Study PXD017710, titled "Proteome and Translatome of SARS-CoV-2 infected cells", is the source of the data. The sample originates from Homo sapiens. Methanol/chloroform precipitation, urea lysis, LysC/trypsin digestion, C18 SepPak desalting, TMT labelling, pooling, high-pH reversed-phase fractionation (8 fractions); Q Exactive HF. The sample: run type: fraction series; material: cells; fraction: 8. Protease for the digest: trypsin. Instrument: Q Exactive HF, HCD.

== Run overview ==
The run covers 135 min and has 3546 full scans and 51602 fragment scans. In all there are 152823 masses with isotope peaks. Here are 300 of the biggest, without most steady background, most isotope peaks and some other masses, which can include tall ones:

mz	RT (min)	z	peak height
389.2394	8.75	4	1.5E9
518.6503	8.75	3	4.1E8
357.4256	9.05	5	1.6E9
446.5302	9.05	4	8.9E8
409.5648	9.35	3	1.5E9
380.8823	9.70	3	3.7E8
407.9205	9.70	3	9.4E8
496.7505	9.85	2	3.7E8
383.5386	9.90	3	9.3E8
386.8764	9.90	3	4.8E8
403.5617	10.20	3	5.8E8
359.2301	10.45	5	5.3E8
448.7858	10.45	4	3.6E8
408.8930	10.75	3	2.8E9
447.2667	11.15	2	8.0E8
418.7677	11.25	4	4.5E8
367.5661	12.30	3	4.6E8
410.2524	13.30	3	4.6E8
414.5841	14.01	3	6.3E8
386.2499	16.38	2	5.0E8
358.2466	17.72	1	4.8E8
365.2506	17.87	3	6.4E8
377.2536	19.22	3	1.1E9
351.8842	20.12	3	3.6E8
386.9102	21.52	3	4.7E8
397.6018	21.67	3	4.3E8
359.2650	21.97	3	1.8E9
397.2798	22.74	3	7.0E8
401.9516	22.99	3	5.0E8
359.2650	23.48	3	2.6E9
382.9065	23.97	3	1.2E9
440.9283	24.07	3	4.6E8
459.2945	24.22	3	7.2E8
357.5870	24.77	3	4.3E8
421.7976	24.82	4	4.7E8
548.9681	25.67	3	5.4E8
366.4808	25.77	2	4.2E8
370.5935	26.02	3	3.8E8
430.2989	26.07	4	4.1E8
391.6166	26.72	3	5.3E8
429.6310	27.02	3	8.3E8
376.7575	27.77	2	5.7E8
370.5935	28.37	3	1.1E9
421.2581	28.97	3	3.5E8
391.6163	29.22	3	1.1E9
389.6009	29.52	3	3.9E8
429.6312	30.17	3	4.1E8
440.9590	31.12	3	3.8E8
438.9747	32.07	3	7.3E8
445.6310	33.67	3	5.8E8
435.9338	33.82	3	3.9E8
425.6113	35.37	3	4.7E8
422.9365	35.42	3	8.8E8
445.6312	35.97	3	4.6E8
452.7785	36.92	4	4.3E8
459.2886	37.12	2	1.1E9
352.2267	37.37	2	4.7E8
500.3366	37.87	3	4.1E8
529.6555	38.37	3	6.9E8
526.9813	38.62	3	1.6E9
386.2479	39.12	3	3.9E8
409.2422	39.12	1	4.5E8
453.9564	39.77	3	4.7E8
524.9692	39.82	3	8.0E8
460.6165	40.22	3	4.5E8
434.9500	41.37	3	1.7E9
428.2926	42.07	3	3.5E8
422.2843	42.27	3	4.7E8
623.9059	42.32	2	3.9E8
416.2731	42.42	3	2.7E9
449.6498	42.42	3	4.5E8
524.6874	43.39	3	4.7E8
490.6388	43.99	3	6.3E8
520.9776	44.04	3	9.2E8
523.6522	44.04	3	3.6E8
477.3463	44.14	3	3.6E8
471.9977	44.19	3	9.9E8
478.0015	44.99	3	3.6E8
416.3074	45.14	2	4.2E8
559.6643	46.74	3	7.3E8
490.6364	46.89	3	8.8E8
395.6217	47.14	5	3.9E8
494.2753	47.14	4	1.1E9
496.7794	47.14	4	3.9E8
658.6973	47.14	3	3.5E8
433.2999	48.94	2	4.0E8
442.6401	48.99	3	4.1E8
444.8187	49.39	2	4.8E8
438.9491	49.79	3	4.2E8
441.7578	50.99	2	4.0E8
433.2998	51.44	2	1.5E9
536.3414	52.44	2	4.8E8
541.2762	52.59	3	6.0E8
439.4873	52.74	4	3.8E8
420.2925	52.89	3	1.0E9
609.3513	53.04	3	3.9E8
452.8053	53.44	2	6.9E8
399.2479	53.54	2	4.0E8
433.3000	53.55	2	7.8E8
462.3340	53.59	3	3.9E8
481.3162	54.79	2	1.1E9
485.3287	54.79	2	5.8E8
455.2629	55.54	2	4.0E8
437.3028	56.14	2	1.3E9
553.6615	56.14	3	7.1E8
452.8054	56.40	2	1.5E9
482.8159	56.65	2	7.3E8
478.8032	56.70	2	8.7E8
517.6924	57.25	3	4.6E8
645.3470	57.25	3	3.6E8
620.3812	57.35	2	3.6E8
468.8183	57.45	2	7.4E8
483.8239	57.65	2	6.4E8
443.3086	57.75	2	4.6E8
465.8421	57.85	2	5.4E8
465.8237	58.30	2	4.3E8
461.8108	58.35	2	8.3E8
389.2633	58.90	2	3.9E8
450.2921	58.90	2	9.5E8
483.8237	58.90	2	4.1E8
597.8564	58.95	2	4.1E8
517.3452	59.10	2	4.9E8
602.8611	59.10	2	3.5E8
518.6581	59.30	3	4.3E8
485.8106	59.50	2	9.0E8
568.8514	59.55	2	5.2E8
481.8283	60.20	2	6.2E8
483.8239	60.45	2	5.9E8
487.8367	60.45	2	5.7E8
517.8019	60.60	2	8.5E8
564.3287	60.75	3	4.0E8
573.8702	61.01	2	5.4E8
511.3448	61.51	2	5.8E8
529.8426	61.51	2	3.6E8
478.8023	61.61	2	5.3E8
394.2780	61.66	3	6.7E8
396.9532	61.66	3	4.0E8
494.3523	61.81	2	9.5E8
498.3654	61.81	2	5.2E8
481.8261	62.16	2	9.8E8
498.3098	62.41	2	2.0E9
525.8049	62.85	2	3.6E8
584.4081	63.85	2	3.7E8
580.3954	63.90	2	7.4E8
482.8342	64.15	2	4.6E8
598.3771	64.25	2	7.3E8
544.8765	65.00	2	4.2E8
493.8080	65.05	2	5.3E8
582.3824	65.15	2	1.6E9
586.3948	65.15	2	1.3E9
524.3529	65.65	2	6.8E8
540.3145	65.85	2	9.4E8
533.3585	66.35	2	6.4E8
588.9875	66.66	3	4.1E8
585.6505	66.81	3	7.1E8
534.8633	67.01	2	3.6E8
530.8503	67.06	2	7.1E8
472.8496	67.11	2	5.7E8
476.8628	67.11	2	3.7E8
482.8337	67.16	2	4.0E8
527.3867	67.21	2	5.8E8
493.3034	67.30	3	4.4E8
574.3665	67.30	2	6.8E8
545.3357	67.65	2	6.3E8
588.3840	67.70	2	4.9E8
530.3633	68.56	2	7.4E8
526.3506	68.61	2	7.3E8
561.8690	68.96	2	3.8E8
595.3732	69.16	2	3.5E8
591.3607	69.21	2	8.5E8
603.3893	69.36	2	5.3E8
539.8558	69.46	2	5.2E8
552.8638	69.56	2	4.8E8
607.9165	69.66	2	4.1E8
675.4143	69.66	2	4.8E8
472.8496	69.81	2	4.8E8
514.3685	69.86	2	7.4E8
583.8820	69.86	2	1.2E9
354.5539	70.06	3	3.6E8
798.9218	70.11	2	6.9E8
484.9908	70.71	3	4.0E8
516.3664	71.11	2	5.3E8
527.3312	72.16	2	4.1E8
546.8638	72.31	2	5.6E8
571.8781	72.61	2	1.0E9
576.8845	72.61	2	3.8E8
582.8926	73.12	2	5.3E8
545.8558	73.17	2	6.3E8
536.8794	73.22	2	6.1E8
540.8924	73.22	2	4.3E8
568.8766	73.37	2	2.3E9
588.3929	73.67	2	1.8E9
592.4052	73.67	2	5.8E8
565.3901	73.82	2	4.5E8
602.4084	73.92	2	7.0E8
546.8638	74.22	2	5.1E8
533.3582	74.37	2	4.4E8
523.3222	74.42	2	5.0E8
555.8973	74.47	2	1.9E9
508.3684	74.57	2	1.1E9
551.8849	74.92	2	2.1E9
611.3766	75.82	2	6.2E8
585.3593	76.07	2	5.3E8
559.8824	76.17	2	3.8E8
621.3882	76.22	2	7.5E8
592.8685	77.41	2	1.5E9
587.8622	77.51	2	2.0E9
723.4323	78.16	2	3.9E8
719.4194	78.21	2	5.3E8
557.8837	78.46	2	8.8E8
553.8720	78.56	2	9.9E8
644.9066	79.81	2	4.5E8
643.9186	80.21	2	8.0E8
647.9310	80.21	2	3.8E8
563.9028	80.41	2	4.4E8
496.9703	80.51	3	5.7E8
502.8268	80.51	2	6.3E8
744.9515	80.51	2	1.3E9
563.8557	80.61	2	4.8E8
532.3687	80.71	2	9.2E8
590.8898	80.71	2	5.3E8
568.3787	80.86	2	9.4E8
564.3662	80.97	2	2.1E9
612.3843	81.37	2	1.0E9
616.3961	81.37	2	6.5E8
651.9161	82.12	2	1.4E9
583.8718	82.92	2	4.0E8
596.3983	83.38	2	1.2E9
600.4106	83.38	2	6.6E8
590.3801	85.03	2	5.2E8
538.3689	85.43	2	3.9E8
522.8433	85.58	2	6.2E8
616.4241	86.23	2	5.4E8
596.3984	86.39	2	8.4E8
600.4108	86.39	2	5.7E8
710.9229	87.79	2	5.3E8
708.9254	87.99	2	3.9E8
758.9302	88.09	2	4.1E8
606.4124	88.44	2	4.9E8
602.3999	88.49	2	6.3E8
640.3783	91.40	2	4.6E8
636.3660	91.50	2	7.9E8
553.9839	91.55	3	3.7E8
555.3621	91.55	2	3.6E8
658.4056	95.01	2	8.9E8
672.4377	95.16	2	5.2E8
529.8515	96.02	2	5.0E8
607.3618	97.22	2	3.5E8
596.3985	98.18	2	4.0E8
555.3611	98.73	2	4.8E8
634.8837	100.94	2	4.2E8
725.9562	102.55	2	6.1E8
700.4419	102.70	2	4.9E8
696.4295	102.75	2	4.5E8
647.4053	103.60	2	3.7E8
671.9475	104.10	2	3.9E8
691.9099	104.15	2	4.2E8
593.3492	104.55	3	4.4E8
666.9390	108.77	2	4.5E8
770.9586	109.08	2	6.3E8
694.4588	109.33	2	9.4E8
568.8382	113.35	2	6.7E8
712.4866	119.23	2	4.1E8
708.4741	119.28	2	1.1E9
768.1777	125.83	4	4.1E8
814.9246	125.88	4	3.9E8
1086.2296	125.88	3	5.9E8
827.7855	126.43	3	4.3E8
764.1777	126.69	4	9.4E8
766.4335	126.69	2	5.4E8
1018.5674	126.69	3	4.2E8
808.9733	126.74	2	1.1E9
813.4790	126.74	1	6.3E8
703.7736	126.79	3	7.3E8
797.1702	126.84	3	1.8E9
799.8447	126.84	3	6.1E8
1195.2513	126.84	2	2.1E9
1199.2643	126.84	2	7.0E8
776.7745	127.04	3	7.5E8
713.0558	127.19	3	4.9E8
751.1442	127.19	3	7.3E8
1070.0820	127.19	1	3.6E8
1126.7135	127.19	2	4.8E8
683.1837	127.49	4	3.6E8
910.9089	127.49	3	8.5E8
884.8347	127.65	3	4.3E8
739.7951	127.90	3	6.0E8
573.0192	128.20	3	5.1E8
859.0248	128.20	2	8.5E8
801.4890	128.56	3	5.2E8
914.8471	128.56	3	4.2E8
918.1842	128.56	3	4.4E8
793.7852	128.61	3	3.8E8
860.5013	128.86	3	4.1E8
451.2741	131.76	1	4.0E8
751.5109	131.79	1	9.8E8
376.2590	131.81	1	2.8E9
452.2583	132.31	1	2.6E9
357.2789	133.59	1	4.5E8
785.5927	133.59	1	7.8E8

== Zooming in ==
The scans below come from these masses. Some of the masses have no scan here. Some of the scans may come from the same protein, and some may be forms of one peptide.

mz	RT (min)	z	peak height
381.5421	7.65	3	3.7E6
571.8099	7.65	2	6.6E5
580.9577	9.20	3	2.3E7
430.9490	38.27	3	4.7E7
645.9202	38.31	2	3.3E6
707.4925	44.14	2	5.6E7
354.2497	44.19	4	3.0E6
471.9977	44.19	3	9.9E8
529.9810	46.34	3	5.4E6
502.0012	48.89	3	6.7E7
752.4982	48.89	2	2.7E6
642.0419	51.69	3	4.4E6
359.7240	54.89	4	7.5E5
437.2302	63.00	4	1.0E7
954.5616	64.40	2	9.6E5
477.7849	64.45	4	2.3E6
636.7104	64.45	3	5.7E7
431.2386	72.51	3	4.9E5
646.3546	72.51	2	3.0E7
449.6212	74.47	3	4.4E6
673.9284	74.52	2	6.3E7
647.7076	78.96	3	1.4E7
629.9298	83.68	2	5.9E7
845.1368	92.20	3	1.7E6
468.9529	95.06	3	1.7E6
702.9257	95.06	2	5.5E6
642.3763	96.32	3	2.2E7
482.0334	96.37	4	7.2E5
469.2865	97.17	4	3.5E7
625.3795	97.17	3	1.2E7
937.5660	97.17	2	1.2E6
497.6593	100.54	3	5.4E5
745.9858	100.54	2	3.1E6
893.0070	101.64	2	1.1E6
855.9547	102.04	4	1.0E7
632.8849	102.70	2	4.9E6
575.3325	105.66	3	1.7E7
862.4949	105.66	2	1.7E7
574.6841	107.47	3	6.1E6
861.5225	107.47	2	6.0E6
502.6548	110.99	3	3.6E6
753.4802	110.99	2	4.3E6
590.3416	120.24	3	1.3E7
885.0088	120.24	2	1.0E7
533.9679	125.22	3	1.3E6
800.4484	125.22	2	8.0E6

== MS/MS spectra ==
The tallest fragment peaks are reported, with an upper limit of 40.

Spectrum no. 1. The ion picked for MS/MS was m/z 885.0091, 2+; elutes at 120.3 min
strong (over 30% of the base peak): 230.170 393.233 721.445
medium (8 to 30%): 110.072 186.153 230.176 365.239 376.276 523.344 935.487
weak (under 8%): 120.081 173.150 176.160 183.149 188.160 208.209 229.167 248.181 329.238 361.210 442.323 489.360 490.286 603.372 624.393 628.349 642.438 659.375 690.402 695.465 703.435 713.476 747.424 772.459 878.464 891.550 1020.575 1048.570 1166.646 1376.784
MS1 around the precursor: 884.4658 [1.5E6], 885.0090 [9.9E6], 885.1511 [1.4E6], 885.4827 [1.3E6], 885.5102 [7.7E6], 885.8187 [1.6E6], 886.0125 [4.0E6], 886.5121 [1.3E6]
Annotation: 120.081 imm. F; 230.170 tag ion; 365.239 a1; 376.276 y1; 393.233 b1; 490.286 b2; 523.344 y2; 603.372 b3; 624.393 y3; 690.402 b4; 703.435 y4-H2O; 721.445 y4; 747.424 b5; 878.464 b6; 891.550 y6; 935.487 b7; 1020.575 a8; 1048.570 b8; 1166.646 y9; 1376.784 y11
Possible sequences:
  (tmt)-YPLSGMGLPTFK(tmt) | 0.99

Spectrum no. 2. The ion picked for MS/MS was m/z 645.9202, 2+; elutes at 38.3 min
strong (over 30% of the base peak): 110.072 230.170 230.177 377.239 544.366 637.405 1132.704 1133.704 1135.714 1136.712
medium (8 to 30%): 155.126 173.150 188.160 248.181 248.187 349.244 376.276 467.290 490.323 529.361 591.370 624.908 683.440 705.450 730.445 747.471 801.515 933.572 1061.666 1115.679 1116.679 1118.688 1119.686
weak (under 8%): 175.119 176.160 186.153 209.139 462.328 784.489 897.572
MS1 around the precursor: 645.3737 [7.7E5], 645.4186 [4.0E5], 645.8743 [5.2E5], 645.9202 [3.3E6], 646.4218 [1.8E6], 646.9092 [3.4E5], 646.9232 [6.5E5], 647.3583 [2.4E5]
Annotation: 230.170 tag ion; 349.244 a1; 376.276 y1; 377.239 b1; 462.328 a2; 490.323 b2; 544.366 y3; 591.370 b3; 637.405 precursor-NH3++; 683.440 y4-NH3; 730.445 b4-NH3; 747.471 b4; 784.489 y5-NH3; 801.515 y5; 897.572 y6-NH3
Possible sequences:
  (tmt)-FITRPAK(tmt) | 0.98

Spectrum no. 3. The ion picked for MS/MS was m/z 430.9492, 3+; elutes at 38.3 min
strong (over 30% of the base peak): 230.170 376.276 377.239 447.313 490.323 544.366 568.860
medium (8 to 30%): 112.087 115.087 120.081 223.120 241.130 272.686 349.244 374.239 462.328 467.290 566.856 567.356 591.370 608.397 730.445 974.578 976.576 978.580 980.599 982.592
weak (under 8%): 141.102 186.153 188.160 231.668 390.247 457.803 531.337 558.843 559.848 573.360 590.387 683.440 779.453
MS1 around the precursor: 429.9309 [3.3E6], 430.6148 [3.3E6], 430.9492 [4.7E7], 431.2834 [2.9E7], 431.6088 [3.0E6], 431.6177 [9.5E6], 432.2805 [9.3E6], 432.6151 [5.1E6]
Same neutral mass as scan 2, in a different charge state and at about the same time. Shared peaks include scan 2's b1, b2, b3, y1 and y3.
Annotation: 112.087 imm. R-NH3; 120.081 imm. F; 230.170 tag ion; 272.686 y3++; 349.244 a1; 374.239 b4++; 376.276 y1; 377.239 b1; 447.313 y2; 457.803 y6++; 462.328 a2; 490.323 b2; 544.366 y3; 573.360 b3-H2O; 591.370 b3; 683.440 y4-NH3; 730.445 b4-NH3
Possible sequences:
  (tmt)-FITRPAK(tmt) | 0.99

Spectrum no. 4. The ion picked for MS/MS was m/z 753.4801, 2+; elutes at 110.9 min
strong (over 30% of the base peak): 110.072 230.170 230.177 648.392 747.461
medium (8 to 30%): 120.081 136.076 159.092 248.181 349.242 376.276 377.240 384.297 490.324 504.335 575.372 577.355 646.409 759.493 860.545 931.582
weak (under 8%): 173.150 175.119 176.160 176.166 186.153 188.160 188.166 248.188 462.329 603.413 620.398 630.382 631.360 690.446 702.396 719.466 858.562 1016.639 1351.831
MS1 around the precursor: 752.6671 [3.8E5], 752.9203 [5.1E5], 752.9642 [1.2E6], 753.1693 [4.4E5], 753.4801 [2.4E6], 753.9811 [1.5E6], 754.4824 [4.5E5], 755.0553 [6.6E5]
Annotation: 120.081 imm. F; 230.170 tag ion; 349.242 a1; 376.276 y1; 377.240 b1; 462.329 a2; 490.324 b2; 504.335 y2; 575.372 y3; 577.355 b3; 620.398 a4; 630.382 b4-H2O; 646.409 y4; 648.392 b4; 719.466 a5; 747.461 b5; 759.493 y5; 858.562 y6; 860.545 b6; 931.582 b7; 1016.639 y8
Possible sequences:
  (tmt)-FLSAVLAAQK(tmt) | 0.99

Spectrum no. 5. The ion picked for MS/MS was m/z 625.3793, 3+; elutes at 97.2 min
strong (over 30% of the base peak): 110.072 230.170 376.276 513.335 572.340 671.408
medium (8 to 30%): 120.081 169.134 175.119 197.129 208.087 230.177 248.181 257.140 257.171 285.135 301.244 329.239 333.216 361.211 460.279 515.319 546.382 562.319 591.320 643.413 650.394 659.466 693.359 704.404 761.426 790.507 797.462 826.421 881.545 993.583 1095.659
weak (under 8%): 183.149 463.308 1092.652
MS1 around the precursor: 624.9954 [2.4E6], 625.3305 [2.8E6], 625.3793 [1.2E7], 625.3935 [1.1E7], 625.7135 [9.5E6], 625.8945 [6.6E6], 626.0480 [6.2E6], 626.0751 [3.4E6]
Annotation: 110.072 imm. H; 120.081 imm. F; 169.134 int(VP-CO); 197.129 int(VP); 230.170 tag ion; 257.140 int(FH-CO); 257.171 y2++; 285.135 int(FH); 301.244 a1; 329.239 b1; 376.276 y1; 513.335 y2; 515.319 b2; 572.340 b3; 643.413 a4; 650.394 y3; 671.408 b4; 797.462 y4; 881.545 b6; 993.583 y6
Possible sequences:
  (tmt)-VWGVPIPVFHHK(tmt) | 0.99

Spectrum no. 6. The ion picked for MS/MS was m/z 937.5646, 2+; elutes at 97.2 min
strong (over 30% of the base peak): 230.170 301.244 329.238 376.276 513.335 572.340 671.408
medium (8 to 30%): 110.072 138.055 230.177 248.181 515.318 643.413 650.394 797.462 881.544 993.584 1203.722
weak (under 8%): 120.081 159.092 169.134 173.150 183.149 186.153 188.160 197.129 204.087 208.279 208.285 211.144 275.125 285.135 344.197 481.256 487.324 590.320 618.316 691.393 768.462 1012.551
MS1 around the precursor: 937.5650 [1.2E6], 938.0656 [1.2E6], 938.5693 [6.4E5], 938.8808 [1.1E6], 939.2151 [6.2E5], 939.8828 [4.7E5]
Same neutral mass as scan 5, in a different charge state and at about the same time. Shared peaks include scan 5's b3, b4, b6, y1, y2, y3, y4 and y6.
Annotation: 110.072 imm. H; 120.081 imm. F; 159.092 imm. W; 169.134 int(VP-CO); 183.149 int(PI-CO); 197.129 int(VP); 211.144 int(PI); 230.170 tag ion; 275.125 int(HH); 285.135 int(FH); 301.244 a1; 329.238 b1; 344.197 int(PVF); 376.276 y1; 481.256 int(PVFH); 487.324 a2; 513.335 y2; 515.318 b2; 572.340 b3; 618.316 int(PVFHH); 643.413 a4; 650.394 y3; 671.408 b4; 691.393 int(PIPVFH); 768.462 b5; 797.462 y4; 881.544 b6; 993.584 y6; 1203.722 y8
Possible sequences:
  (tmt)-VWGVPIPVFHHK(tmt) | 0.99

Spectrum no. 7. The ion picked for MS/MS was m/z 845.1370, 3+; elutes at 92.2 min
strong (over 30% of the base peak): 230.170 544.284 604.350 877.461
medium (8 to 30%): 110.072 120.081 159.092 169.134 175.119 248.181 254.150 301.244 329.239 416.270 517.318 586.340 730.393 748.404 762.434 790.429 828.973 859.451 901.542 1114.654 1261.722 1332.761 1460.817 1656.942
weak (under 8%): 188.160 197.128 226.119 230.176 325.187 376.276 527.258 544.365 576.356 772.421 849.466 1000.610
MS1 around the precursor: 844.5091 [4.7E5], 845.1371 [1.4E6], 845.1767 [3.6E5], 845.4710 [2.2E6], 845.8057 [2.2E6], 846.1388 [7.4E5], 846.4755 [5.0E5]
Annotation: 120.081 imm. F; 159.092 imm. W; 169.134 int(PV-CO); 175.119 y1; 197.128 int(PV); 226.119 int(PQ); 230.170 tag ion; 254.150 int(PVG); 301.244 a1; 325.187 int(PVGA); 329.239 b1; 416.270 b2; 517.318 b3; 527.258 y5-NH3; 544.284 y5; 576.356 a4; 586.340 b4-H2O; 604.350 b4; 762.434 a5; 772.421 b5-H2O; 790.429 b5; 828.973 y14++; 849.466 a6; 859.451 b6-H2O; 877.461 b6; 901.542 y6; 1000.610 y7; 1114.654 y8; 1261.722 y9; 1332.761 y10; 1460.817 y12; 1656.942 y14
Possible sequences:
  (tmt)-VSTSWSPVGAAFNVK(tmt)PQGSR | 0.99

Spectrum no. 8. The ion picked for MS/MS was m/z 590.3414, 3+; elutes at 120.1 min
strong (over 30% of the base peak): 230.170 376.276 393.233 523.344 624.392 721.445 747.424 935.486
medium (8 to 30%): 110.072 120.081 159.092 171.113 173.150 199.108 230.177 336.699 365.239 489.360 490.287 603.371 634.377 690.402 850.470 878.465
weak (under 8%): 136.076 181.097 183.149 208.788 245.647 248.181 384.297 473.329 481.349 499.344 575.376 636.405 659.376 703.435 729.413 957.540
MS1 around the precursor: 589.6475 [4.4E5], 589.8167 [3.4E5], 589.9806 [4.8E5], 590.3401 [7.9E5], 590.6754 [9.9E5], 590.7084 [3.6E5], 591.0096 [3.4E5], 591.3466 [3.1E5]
Same neutral mass as scan 1, in a different charge state and at about the same time. Recurring here: that scan's b4, b5, b6, b7, y1, y2, y3 and y4.
Annotation: 120.081 imm. F; 136.076 imm. Y; 171.113 int(GL); 181.097 int(PT-H2O); 199.108 int(PT); 230.170 tag ion; 365.239 a1; 376.276 y1; 393.233 b1; 490.287 b2; 523.344 y2; 575.376 a3; 603.371 b3; 624.392 y3; 690.402 b4; 703.435 y4-H2O; 721.445 y4; 729.413 b5-H2O; 747.424 b5; 850.470 a6; 878.465 b6; 935.486 b7
Possible sequences:
  (tmt)-YPLSGMGLPTFK(tmt) | 0.99

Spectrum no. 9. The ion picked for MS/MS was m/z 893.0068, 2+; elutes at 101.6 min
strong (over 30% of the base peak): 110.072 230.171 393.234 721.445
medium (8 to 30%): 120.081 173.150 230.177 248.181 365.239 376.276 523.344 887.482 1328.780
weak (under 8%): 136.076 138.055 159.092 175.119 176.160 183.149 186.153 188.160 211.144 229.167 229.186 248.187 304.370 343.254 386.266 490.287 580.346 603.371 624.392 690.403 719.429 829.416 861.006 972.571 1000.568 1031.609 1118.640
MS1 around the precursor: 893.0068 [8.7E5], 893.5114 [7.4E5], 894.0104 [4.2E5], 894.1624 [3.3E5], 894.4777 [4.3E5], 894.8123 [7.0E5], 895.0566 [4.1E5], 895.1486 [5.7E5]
Compared with scan 1, the neutral mass is about 16.00 Da heavier. The peaks in common include scan 1's b1, b2, b3, b4, y1, y2, y3 and y4.
Annotation: 120.081 imm. F; 136.076 imm. Y; 230.171 tag ion; 365.239 a1; 376.276 y1; 393.234 b1; 490.287 b2; 523.344 y2; 603.371 b3; 624.392 y3; 690.403 b4; 721.445 y4; 861.006 precursor-CH4SO++; 887.482 b7-CH4SO; 1000.568 b8-CH4SO; 1031.609 y8-CH4SO; 1118.640 y9-CH4SO; 1328.780 y11-CH4SO
Possible sequences:
  (tmt)-YPLSGM(ox)GLPTFK(tmt) | 0.99

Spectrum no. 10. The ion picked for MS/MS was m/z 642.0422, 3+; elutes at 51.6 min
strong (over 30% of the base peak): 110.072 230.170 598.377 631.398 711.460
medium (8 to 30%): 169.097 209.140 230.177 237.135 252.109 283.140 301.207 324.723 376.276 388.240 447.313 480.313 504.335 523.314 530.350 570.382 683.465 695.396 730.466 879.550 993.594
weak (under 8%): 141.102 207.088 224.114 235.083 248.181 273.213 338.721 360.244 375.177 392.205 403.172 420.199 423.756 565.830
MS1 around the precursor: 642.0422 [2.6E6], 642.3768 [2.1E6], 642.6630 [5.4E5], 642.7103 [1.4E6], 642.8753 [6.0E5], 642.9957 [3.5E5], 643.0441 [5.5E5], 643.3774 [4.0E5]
Annotation: 110.072 imm. H; 141.102 int(PA-CO); 169.097 int(PA); 209.140 int(HV-CO); 224.114 int(NH-CO); 230.170 tag ion; 237.135 int(HV); 252.109 int(NH); 273.213 a1; 283.140 int(PAN); 301.207 b1; 360.244 a2; 376.276 y1; 388.240 b2; 420.199 int(PANH); 447.313 y2; 530.350 y3-CH4SO; 565.830 b9++; 570.382 a4; 598.377 b4; 631.398 y4-CH4SO; 683.465 a5; 695.396 y4; 711.460 b5; 730.466 y5-CH4SO; 879.550 b7; 993.594 b8
Possible sequences:
  (tmt)-ASPLLPANHVTM(ox)AK(tmt) | 0.99

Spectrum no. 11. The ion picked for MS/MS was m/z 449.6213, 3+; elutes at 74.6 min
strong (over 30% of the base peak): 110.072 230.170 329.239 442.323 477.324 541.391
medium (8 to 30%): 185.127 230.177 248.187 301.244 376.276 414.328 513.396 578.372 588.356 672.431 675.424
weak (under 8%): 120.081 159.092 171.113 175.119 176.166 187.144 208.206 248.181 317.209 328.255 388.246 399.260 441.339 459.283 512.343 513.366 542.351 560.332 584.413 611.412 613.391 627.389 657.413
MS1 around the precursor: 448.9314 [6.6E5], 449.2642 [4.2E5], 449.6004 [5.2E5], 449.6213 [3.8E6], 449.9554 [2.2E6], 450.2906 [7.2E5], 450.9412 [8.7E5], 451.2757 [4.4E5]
Annotation: 230.170 tag ion; 301.244 a1; 329.239 b1; 376.276 y1; 414.328 a2; 442.323 b2; 477.324 y2; 513.396 a3; 541.391 b3; 578.372 y3; 657.413 y4-H2O; 672.431 b4; 675.424 y4
Possible sequences:
  (tmt)-VIVMPTTK(tmt) | 0.99

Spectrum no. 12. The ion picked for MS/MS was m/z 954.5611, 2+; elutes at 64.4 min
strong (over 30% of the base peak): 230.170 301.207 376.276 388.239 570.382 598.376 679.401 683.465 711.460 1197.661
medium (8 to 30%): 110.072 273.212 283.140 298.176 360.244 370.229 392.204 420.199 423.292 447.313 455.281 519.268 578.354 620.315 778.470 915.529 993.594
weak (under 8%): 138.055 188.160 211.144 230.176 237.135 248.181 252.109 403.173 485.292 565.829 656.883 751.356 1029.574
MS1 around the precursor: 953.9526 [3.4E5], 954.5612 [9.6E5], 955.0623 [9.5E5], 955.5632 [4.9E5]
Relative to scan 10, the neutral mass is about 16.00 Da lighter. Recurring here: that scan's b1, b2, b4, b5, b8, b9++, y1 and y2. Shifted by that mass: scan 10's y4 to 679.401.
Annotation: 110.072 imm. H; 211.144 int(PL); 230.170 tag ion; 237.135 int(HV); 252.109 int(NH); 273.212 a1; 283.140 int(PAN); 298.176 int(SPL); 301.207 b1; 360.244 a2; 370.229 b2-H2O; 376.276 y1; 388.239 b2; 420.199 int(PANH); 447.313 y2; 485.292 b3; 519.268 int(PANHV); 565.829 b9++; 570.382 a4; 578.354 y3; 598.376 b4; 620.315 int(PANHVT); 656.883 b11-H2O++; 679.401 y4; 683.465 a5; 711.460 b5; 778.470 y5; 915.529 y6; 993.594 b8; 1029.574 y7; 1197.661 y9
Possible sequences:
  (tmt)-ASPLLPANHVTMAK(tmt) | 0.99

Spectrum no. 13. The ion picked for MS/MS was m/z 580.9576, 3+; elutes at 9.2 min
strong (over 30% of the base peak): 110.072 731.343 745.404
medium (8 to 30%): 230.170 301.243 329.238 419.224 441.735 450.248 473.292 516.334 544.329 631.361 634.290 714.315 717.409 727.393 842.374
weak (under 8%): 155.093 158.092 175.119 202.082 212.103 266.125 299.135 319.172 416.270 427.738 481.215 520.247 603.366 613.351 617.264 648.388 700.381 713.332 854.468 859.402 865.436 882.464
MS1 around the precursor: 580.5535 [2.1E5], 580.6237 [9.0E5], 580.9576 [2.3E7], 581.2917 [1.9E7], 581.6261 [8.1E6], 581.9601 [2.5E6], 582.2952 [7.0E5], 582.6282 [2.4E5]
Annotation: 110.072 imm. H; 158.092 y1-NH3; 175.119 y1; 202.082 int(SN); 212.103 int(PN); 230.170 tag ion; 266.125 int(HQ); 299.135 int(PNS); 301.243 a1; 319.172 y3; 329.238 b1; 416.270 b2; 441.735 b7++; 473.292 b3; 516.334 a4; 520.247 y5; 544.329 b4; 603.366 a5; 613.351 b5-H2O; 617.264 y6-NH3; 631.361 b5; 634.290 y6; 713.332 y7-H2O; 714.315 y7-NH3; 717.409 a6; 727.393 b6-H2O; 731.343 y7; 745.404 b6; 842.374 y8-NH3; 854.468 a7; 859.402 y8; 865.436 b7-NH3; 882.464 b7
Possible sequences:
  (tmt)-VSGASNHQPNSNSGR | 0.99

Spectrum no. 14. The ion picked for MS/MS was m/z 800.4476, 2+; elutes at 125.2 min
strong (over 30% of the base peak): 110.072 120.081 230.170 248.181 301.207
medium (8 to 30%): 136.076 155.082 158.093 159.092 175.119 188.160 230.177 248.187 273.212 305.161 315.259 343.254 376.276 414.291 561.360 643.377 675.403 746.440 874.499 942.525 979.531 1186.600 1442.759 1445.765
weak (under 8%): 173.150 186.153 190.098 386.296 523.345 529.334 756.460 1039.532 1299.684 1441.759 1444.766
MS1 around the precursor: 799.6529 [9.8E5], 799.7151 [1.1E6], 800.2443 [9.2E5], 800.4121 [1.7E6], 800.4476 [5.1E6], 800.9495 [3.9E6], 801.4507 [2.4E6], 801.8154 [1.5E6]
Annotation: 120.081 imm. F; 158.093 y1-NH3; 175.119 y1; 230.170 tag ion; 273.212 a1; 301.207 b1; 305.161 y2-NH3; 386.296 a2; 414.291 b2; 561.360 b3; 675.403 b4; 746.440 b5; 874.499 b6; 1039.532 y9; 1186.600 y10; 1299.684 y11
Possible sequences:
  (tmt)-ALFNAQFGSIFR | 0.99

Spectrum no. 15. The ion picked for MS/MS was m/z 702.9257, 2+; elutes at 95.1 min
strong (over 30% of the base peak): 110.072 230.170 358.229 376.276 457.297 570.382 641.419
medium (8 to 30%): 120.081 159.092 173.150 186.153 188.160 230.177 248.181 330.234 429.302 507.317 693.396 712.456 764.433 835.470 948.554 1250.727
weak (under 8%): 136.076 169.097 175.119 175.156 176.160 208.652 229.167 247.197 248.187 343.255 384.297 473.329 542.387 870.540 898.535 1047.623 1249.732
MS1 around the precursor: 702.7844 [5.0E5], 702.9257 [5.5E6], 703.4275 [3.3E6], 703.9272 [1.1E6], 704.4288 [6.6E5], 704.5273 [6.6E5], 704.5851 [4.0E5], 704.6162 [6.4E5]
Annotation: 159.092 imm. W; 230.170 tag ion; 330.234 a1; 358.229 b1; 376.276 y1; 429.302 a2; 457.297 b2; 507.317 y2; 542.387 a3; 570.382 b3; 641.419 b4; 693.396 y3; 712.456 b5; 764.433 y4; 835.470 y5; 870.540 a6; 898.535 b6; 948.554 y6; 1047.623 y7
Possible sequences:
  (tmt)-QVLAAWMK(tmt) | 0.99

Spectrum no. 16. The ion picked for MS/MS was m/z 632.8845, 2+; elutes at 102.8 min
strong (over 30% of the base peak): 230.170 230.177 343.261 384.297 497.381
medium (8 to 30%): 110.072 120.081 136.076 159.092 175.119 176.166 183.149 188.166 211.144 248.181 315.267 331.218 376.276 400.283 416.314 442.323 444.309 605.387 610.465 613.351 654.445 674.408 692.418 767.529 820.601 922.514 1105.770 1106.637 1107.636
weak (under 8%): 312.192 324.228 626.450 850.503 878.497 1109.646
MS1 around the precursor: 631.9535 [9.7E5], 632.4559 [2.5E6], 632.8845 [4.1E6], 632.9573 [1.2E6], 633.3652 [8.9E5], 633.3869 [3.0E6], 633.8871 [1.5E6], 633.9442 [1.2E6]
Annotation: 136.076 imm. Y; 159.092 imm. W; 175.119 y1; 230.170 tag ion; 442.323 b2; 605.387 b3; 674.408 b4-H2O; 692.418 b4; 850.503 a5; 878.497 b5; 922.514 y7
Possible sequences:
  (tmt)-IVYSWVIR | 0.99

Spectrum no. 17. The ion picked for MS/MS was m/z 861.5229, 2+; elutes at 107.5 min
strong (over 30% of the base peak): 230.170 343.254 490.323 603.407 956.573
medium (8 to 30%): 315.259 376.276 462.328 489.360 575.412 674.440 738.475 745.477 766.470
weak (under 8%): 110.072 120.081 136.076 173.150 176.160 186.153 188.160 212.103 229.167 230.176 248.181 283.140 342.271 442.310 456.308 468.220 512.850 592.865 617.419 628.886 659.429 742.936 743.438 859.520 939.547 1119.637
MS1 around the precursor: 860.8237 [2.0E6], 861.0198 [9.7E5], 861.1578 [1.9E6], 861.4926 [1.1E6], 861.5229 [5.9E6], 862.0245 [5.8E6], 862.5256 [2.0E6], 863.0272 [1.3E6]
Annotation: 120.081 imm. F; 136.076 imm. Y; 212.103 int(PN); 230.170 tag ion; 283.140 int(PNA); 315.259 a1; 343.254 b1; 376.276 y1; 462.328 a2; 468.220 int(PNAGQ); 489.360 y2; 490.323 b2; 575.412 a3; 603.407 b3; 617.419 y3; 674.440 y4; 738.475 a4; 745.477 y5; 766.470 b4; 859.520 y6; 939.547 y7-NH3; 956.573 y7; 1119.637 y8
Possible sequences:
  (tmt)-IFLYPNAGQLK(tmt) | 0.99

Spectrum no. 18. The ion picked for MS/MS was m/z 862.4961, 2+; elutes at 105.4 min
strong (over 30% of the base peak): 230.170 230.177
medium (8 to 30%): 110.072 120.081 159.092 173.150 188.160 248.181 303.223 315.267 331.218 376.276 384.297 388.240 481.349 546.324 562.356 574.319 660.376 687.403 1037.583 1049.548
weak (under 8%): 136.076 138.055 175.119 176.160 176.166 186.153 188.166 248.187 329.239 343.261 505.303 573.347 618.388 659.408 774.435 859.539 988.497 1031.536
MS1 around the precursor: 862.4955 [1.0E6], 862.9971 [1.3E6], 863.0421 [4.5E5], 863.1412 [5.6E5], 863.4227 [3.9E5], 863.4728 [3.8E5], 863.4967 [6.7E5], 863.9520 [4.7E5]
Annotation: 159.092 imm. W; 230.170 tag ion; 303.223 a1; 331.218 b1; 376.276 y1; 388.240 b2; 546.324 a3; 562.356 y2; 574.319 b3; 659.408 a4; 687.403 b4; 774.435 b5; 1031.536 b8-H2O; 1037.583 y7; 1049.548 b8
Possible sequences:
  (tmt)-TGWISTSSIWK(tmt) | 0.99

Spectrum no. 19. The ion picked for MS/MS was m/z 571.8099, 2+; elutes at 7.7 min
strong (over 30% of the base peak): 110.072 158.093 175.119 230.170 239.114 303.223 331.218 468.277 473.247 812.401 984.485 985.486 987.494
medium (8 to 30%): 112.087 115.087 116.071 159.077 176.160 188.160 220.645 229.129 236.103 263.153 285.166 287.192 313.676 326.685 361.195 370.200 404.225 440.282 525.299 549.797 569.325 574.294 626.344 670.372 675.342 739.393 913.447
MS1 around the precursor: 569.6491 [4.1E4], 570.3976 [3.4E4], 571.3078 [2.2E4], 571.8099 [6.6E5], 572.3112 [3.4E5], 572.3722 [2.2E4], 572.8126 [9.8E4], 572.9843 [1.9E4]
Annotation: 110.072 imm. H; 112.087 imm. R-NH3; 158.093 y1-NH3; 159.077 int(AS); 175.119 y1; 229.129 y2-NH3; 230.170 tag ion; 239.114 int(HT); 303.223 a1; 326.685 b4-H2O++; 331.218 b1; 361.195 b5-H2O++; 370.200 b5++; 404.225 y4; 440.282 a2; 468.277 b2; 473.247 y5; 569.325 b3; 574.294 y6; 670.372 b4; 675.342 y7; 739.393 b5; 812.401 y8
Possible sequences:
  (tmt)-THTTS(-h2o)ASAR | 0.85

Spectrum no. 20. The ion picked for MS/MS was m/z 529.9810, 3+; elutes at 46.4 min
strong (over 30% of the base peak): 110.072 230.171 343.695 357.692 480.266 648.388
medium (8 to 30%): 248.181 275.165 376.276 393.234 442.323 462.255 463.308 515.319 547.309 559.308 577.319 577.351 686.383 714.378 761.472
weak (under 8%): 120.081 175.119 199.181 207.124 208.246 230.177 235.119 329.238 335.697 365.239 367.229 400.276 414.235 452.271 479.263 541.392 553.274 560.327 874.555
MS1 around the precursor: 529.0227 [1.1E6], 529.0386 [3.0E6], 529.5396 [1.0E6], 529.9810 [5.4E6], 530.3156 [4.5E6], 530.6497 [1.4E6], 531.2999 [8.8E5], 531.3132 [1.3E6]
Annotation: 110.072 imm. H; 207.124 int(PH-CO); 230.171 tag ion; 235.119 int(PH); 357.692 b4++; 365.239 a1; 376.276 y1; 393.234 b1; 414.235 b5++; 452.271 a2; 462.255 b2-H2O; 463.308 y2; 480.266 b2; 559.308 b3-H2O; 560.327 y3-NH3; 577.319 b3; 577.351 y3; 648.388 y4; 686.383 a4; 714.378 b4; 761.472 y5; 874.555 y6
Possible sequences:
  (tmt)-YSPHLLANSK(tmt) | 0.99

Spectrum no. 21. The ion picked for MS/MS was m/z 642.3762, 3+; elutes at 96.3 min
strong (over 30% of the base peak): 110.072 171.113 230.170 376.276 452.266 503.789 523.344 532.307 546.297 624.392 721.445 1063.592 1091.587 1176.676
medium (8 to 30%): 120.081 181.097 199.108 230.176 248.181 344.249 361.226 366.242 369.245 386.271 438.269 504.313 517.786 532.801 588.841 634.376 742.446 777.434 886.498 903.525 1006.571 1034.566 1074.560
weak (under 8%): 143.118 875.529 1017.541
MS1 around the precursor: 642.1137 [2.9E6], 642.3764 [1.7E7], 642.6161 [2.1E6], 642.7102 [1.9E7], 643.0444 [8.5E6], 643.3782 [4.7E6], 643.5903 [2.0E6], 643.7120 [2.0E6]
Relative to scan 1, this peptide measures about 156.10 Da heavier. Recurring here: that scan's y1, y2, y3 and y4. Moved by the same mass: that scan's b5 to 903.525 (b6 here), b6 to 1034.566 (b7 here), b7 to 1091.587 (b8 here).
Annotation: 120.081 imm. F; 143.118 int(GL-CO); 171.113 int(GL); 181.097 int(PT-H2O); 199.108 int(PT); 230.170 tag ion; 361.226 y4++; 376.276 y1; 386.271 b1; 452.266 b6++; 517.786 b7++; 523.344 y2; 532.307 b2-NH3; 546.297 b8++; 624.392 y3; 721.445 y4; 742.446 b4-NH3; 875.529 a6; 886.498 b6-NH3; 903.525 b6; 1006.571 a7; 1017.541 b7-NH3; 1034.566 b7; 1063.592 a8; 1074.560 b8-NH3; 1091.587 b8
Possible sequences:
  (tmt)-RYPLSGMGLPTFK(tmt) | 0.99

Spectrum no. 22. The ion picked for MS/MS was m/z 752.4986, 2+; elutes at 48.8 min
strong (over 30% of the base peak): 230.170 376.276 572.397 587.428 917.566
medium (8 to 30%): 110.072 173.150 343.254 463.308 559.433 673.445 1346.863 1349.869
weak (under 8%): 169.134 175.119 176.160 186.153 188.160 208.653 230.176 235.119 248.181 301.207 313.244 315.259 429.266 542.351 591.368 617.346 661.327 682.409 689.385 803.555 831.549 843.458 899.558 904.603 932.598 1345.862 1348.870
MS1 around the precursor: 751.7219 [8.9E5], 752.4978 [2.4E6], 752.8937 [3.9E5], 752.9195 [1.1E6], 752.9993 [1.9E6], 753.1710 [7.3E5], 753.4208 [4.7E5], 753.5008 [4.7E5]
Annotation: 230.170 tag ion; 376.276 y1; 559.433 a1; 572.397 y3; 587.428 b1; 673.445 y4; 803.555 a3; 831.549 b3; 899.558 y6-H2O; 904.603 a4; 917.566 y6; 932.598 b4
Possible sequences:
  (tmt)-K(tmt)PFTPVK(tmt) | 0.95

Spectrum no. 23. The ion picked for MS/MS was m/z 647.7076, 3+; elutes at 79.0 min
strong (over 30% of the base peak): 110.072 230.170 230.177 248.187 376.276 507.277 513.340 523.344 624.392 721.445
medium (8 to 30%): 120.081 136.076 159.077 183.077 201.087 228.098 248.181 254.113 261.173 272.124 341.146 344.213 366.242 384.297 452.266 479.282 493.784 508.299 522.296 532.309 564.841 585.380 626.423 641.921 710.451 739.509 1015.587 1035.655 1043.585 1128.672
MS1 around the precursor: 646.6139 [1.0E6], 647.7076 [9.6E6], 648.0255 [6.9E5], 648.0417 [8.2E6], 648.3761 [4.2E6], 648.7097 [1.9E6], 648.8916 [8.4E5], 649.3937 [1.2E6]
Against scan 21, the neutral mass is about 15.99 Da heavier. Recurring here: scan 21's b6++, y1, y2, y3 and y4.
Annotation: 120.081 imm. F; 136.076 imm. Y; 230.170 tag ion; 376.276 y1; 452.266 b6++; 523.344 y2; 532.309 b2-NH3; 624.392 y3; 721.445 y4; 1043.585 b8-CH4SO
Possible sequences:
  (tmt)-RYPLSGM(ox)GLPTFK(tmt) | 0.90

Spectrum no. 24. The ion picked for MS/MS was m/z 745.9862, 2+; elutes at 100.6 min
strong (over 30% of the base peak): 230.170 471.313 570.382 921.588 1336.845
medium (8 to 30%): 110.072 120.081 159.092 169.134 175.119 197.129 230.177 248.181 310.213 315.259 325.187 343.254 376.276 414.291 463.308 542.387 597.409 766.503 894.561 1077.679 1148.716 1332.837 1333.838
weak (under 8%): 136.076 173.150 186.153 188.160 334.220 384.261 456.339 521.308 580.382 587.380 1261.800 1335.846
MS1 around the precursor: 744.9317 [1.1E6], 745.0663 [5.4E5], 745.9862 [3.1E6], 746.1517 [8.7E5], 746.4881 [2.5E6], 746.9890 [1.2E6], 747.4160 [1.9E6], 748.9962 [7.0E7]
Annotation: 169.134 int(VP-CO); 175.119 y1; 197.129 int(VP); 230.170 tag ion; 310.213 int(PVL); 315.259 a1; 325.187 int(PVQ); 343.254 b1; 384.261 y3-NH3; 414.291 b2; 471.313 b3; 521.308 int(PVQPV); 542.387 a4; 570.382 b4; 580.382 y5-NH3; 597.409 y5; 766.503 b6; 894.561 b7; 921.588 y8; 1077.679 y10; 1148.716 y11
Possible sequences:
  (tmt)-IAGVPVQPVLIR | 0.99

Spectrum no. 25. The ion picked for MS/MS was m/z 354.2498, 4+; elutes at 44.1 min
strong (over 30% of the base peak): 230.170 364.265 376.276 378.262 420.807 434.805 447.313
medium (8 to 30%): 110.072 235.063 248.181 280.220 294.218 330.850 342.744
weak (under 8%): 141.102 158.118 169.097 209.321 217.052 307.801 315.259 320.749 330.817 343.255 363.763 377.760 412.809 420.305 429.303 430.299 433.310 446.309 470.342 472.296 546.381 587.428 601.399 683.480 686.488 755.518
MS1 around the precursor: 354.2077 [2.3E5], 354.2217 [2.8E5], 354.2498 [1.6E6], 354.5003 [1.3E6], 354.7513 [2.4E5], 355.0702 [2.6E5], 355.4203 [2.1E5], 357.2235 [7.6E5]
Annotation: 141.102 int(PA-CO); 169.097 int(PA); 230.170 tag ion; 294.218 b1++; 342.744 b2++; 376.276 y1; 378.262 b3++; 429.303 y2-H2O; 434.805 b4++; 447.313 y2; 546.381 y3; 587.428 b1; 755.518 b3
Possible sequences:
  (tmt)-K(tmt)PALVAK(tmt) | 0.99

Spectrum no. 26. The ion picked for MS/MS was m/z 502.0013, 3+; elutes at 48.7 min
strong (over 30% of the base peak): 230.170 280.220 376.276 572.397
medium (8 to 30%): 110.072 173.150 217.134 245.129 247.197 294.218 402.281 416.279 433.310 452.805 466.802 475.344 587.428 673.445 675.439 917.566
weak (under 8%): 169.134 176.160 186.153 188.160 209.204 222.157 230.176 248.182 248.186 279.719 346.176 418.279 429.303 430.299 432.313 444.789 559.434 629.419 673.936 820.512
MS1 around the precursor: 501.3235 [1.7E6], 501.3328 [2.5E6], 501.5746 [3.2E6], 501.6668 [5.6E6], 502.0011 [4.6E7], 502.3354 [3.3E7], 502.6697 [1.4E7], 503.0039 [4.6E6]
The same neutral mass as scan 22, at another charge and at about the same time. Recurring here: scan 22's b1, y1, y3, y4 and y6.
Annotation: 230.170 tag ion; 294.218 b1++; 346.176 int(PFT); 376.276 y1; 416.279 b3++; 466.802 b4++; 475.344 y2; 559.434 a1; 572.397 y3; 587.428 b1; 673.445 y4; 820.512 y5; 917.566 y6
Possible sequences:
  (tmt)-K(tmt)PFTPVK(tmt) | 0.99

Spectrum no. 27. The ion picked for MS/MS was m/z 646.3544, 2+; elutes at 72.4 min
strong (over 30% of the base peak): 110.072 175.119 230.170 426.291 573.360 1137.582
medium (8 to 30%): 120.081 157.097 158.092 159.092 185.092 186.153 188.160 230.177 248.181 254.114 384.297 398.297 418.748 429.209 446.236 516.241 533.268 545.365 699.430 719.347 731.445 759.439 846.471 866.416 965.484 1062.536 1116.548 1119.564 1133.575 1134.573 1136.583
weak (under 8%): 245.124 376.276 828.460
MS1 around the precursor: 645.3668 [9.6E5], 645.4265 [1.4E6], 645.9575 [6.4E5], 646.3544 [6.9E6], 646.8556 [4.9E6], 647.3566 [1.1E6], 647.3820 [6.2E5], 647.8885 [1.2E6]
Annotation: 120.081 imm. F; 157.097 int(SP-CO); 158.092 y1-NH3; 159.092 imm. W; 175.119 y1; 185.092 int(SP); 230.170 tag ion; 245.124 y2-NH3; 398.297 a2; 426.291 b2; 429.209 y4-NH3; 446.236 y4; 516.241 y5-NH3; 533.268 y5; 545.365 a3; 573.360 b3; 719.347 y6; 731.445 a4; 759.439 b4; 828.460 b5-H2O; 846.471 b5; 866.416 y7; 965.484 y8
Possible sequences:
  (tmt)-PVFWSPSSR | 0.99

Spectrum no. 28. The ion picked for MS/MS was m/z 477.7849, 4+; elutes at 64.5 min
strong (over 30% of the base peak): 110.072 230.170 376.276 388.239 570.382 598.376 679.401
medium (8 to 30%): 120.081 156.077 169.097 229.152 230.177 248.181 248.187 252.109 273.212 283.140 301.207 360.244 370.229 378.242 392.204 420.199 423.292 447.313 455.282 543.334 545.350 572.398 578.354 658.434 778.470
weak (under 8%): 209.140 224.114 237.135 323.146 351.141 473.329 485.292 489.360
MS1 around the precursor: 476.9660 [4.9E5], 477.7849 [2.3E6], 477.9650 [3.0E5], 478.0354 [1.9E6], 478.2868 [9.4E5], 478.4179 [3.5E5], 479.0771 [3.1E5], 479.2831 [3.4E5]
Same neutral mass as scan 12, at another charge and at about the same time. Shared peaks include scan 12's b2, b3, b4, y1, y2, y3, y4 and y5.
Annotation: 110.072 imm. H; 169.097 int(PA); 209.140 int(HV-CO); 224.114 int(NH-CO); 230.170 tag ion; 237.135 int(HV); 252.109 int(NH); 273.212 a1; 283.140 int(PAN); 301.207 b1; 323.146 int(ANH); 360.244 a2; 370.229 b2-H2O; 376.276 y1; 388.239 b2; 420.199 int(PANH); 447.313 y2; 485.292 b3; 570.382 a4; 578.354 y3; 598.376 b4; 679.401 y4; 778.470 y5
Possible sequences:
  (tmt)-ASPLLPANHVTMAK(tmt) | 0.99

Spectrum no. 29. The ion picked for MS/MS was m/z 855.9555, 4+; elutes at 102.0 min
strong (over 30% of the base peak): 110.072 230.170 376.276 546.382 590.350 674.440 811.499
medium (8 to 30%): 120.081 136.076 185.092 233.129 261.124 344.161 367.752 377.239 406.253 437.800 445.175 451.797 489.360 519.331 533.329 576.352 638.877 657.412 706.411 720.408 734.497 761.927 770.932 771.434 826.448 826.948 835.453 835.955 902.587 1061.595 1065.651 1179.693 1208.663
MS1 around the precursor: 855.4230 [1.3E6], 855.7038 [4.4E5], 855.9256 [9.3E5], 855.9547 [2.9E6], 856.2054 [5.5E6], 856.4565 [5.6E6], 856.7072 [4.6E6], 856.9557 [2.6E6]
Annotation: 110.072 imm. H; 120.081 imm. F; 136.076 imm. Y; 185.092 int(PS); 230.170 tag ion; 233.129 int(PY-CO); 261.124 int(PY); 367.752 b2++; 376.276 y1; 377.239 b1; 406.253 y5++; 445.175 int(EPSM); 451.797 b4++; 489.360 y2; 533.329 b5++; 546.382 y3; 590.350 b6++; 638.877 b7++; 657.412 y4-NH3; 674.440 y4; 720.408 b8++; 734.497 b2; 761.927 b9-H2O++; 770.932 b9++; 771.434 b9++ 13C; 811.499 y5; 826.448 b10-H2O++; 826.948 b10-NH3++; 835.453 b10++; 835.955 b10++ 13C; 902.587 b4; 1061.595 y7; 1065.651 b5; 1179.693 b6; 1208.663 y8
Possible sequences:
  (tmt)-FK(tmt)PAYNPYTEPSMEVFSYHQGLK(tmt) | 0.99

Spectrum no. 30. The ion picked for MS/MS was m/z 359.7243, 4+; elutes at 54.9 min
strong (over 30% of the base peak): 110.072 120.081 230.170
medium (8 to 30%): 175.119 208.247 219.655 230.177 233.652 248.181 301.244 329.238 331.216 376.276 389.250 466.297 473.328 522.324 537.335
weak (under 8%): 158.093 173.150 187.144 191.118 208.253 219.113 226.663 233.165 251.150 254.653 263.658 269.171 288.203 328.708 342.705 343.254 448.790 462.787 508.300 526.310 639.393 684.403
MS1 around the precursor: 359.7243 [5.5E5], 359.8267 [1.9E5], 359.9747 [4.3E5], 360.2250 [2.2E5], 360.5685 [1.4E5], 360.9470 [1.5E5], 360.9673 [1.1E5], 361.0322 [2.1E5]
Annotation: 110.072 imm. H; 120.081 imm. F; 158.093 y1-NH3; 175.119 y1; 191.118 int(AF-CO); 219.113 int(AF); 230.170 tag ion; 233.652 b2++; 251.150 int(IH); 254.653 y4-H2O++; 263.658 y4++; 269.171 b3++; 288.203 y2; 301.244 a1; 329.238 b1; 342.705 b4++; 389.250 y3; 466.297 b2; 508.300 y4-H2O; 526.310 y4; 537.335 b3; 639.393 y5; 684.403 b4
Possible sequences:
  (tmt)-VHAFLIHTLR | 0.99

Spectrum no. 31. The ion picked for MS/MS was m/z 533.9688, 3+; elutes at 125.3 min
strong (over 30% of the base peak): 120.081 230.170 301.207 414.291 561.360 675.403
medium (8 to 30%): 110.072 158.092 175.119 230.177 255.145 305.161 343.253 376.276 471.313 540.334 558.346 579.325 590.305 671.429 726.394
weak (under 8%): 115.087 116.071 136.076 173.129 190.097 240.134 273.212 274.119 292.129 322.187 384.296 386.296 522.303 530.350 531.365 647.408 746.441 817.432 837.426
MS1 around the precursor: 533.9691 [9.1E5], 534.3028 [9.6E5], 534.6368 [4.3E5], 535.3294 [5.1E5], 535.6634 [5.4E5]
The same neutral mass as scan 14, at another charge and at about the same time. Recurring here: that scan's b1, b2, b3, b4, b5 and y1.
Annotation: 120.081 imm. F; 158.092 y1-NH3; 175.119 y1; 230.170 tag ion; 273.212 a1; 274.119 int(FGS-H2O); 292.129 int(FGS); 301.207 b1; 305.161 y2-NH3; 322.187 y2; 386.296 a2; 414.291 b2; 522.303 y4; 561.360 b3; 579.325 y5; 647.408 a4; 675.403 b4; 726.394 y6; 746.441 b5; 837.426 y7-NH3
Possible sequences:
  (tmt)-ALFNAQFGSIFR | 0.99

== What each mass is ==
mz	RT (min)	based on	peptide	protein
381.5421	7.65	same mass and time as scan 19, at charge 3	(tmt)-THTTS(-h2o)ASAR	FARSA
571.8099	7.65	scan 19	(tmt)-THTTS(-h2o)ASAR	FARSA
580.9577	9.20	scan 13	(tmt)-VSGASNHQPNSNSGR	IARS2
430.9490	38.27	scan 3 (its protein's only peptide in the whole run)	(tmt)-FITRPAK(tmt)	WDR18 (rests on one peptide)
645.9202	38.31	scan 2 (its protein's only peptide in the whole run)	(tmt)-FITRPAK(tmt)	WDR18 (rests on one peptide)
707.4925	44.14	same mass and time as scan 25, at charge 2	(tmt)-K(tmt)PALVAK(tmt)	EEF1B2 (or a close relative)
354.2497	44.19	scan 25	(tmt)-K(tmt)PALVAK(tmt)	EEF1B2 (or a close relative)
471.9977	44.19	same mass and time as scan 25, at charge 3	(tmt)-K(tmt)PALVAK(tmt)	EEF1B2 (or a close relative)
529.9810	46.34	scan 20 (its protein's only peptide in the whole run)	(tmt)-YSPHLLANSK(tmt)	ADA (rests on one peptide)
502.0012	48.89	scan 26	(tmt)-K(tmt)PFTPVK(tmt)	FARSA
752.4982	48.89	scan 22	(tmt)-K(tmt)PFTPVK(tmt)	FARSA
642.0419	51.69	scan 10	(tmt)-ASPLLPANHVTM(ox)AK(tmt)	IARS2
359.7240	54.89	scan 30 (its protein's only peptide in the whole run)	(tmt)-VHAFLIHTLR	AP5S1 (rests on one peptide)
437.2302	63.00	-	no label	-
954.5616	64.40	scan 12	(tmt)-ASPLLPANHVTMAK(tmt)	IARS2
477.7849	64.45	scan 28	(tmt)-ASPLLPANHVTMAK(tmt)	IARS2
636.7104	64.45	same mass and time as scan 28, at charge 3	(tmt)-ASPLLPANHVTMAK(tmt)	IARS2
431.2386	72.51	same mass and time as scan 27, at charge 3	(tmt)-PVFWSPSSR	IARS2
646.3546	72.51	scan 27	(tmt)-PVFWSPSSR	IARS2
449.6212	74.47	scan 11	(tmt)-VIVMPTTK(tmt)	IARS2
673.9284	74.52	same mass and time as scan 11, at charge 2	(tmt)-VIVMPTTK(tmt)	IARS2
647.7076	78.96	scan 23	(tmt)-RYPLSGM(ox)GLPTFK(tmt)	AGPS
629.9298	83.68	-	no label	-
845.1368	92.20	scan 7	(tmt)-VSTSWSPVGAAFNVK(tmt)PQGSR	MIPEP
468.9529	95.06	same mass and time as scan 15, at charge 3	(tmt)-QVLAAWMK(tmt)	NT5DC2 (or a close relative)
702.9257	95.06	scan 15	(tmt)-QVLAAWMK(tmt)	NT5DC2 (or a close relative)
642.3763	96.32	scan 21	(tmt)-RYPLSGMGLPTFK(tmt)	AGPS
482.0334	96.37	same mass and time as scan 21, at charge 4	(tmt)-RYPLSGMGLPTFK(tmt)	AGPS
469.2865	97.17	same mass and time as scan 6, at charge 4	(tmt)-VWGVPIPVFHHK(tmt)	IARS2
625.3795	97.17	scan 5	(tmt)-VWGVPIPVFHHK(tmt)	IARS2
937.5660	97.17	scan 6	(tmt)-VWGVPIPVFHHK(tmt)	IARS2
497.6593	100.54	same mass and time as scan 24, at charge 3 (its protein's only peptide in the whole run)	(tmt)-IAGVPVQPVLIR	LPCAT4 (rests on one peptide)
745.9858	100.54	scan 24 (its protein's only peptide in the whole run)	(tmt)-IAGVPVQPVLIR	LPCAT4 (rests on one peptide)
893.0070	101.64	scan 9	(tmt)-YPLSGM(ox)GLPTFK(tmt)	AGPS
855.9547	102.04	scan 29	(tmt)-FK(tmt)PAYNPYTEPSMEVFSYHQGLK(tmt)	FARSA
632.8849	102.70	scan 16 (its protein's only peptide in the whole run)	(tmt)-IVYSWVIR	ATP9A (rests on one peptide)
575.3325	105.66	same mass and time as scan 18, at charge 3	(tmt)-TGWISTSSIWK(tmt)	IARS2
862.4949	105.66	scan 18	(tmt)-TGWISTSSIWK(tmt)	IARS2
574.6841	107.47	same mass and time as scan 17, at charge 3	(tmt)-IFLYPNAGQLK(tmt)	MIPEP
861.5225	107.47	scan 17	(tmt)-IFLYPNAGQLK(tmt)	MIPEP
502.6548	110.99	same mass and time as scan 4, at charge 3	(tmt)-FLSAVLAAQK(tmt)	OCRL
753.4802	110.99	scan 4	(tmt)-FLSAVLAAQK(tmt)	OCRL
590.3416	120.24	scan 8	(tmt)-YPLSGMGLPTFK(tmt)	AGPS
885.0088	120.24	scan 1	(tmt)-YPLSGMGLPTFK(tmt)	AGPS
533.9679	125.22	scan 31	(tmt)-ALFNAQFGSIFR	NT5DC2 (or a close relative)
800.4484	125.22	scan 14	(tmt)-ALFNAQFGSIFR	NT5DC2 (or a close relative)

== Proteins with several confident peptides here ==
- Scans 1, 8, 9, 21 and 23: 2 peptides of Alkyldihydroxyacetonephosphate synthase, peroxisomal (AGPS, O00116). These scans cover residues 117-129 of its 658 residues.
- Scans 5, 6, 10, 11, 12, 13, 18, 27 and 28: 6 peptides of Isoleucine--tRNA ligase, mitochondrial (IARS2, Q9NSE4). These scans cover residues 45-59, 242-250, 373-386, 527-538, 861-871 and 977-984 of its 1012 residues.
- Scans 7 and 17: 2 peptides of Mitochondrial intermediate peptidase (MIPEP, Q99797). These scans cover residues 36-55 and 270-280 of its 713 residues.
- Scans 14, 15 and 31: 2 peptides of Isoform 2 of 5'-nucleotidase domain-containing protein 2 (NT5DC2, Q9H857-2). These scans cover residues 458-465 and 476-487 of its 557 residues. Each could also come from a close relative.
- Scans 19, 22, 26 and 29: 3 peptides of Phenylalanine--tRNA ligase alpha subunit (FARSA, Q9Y285). These scans cover residues 326-334, 343-349 and 405-427 of its 508 residues.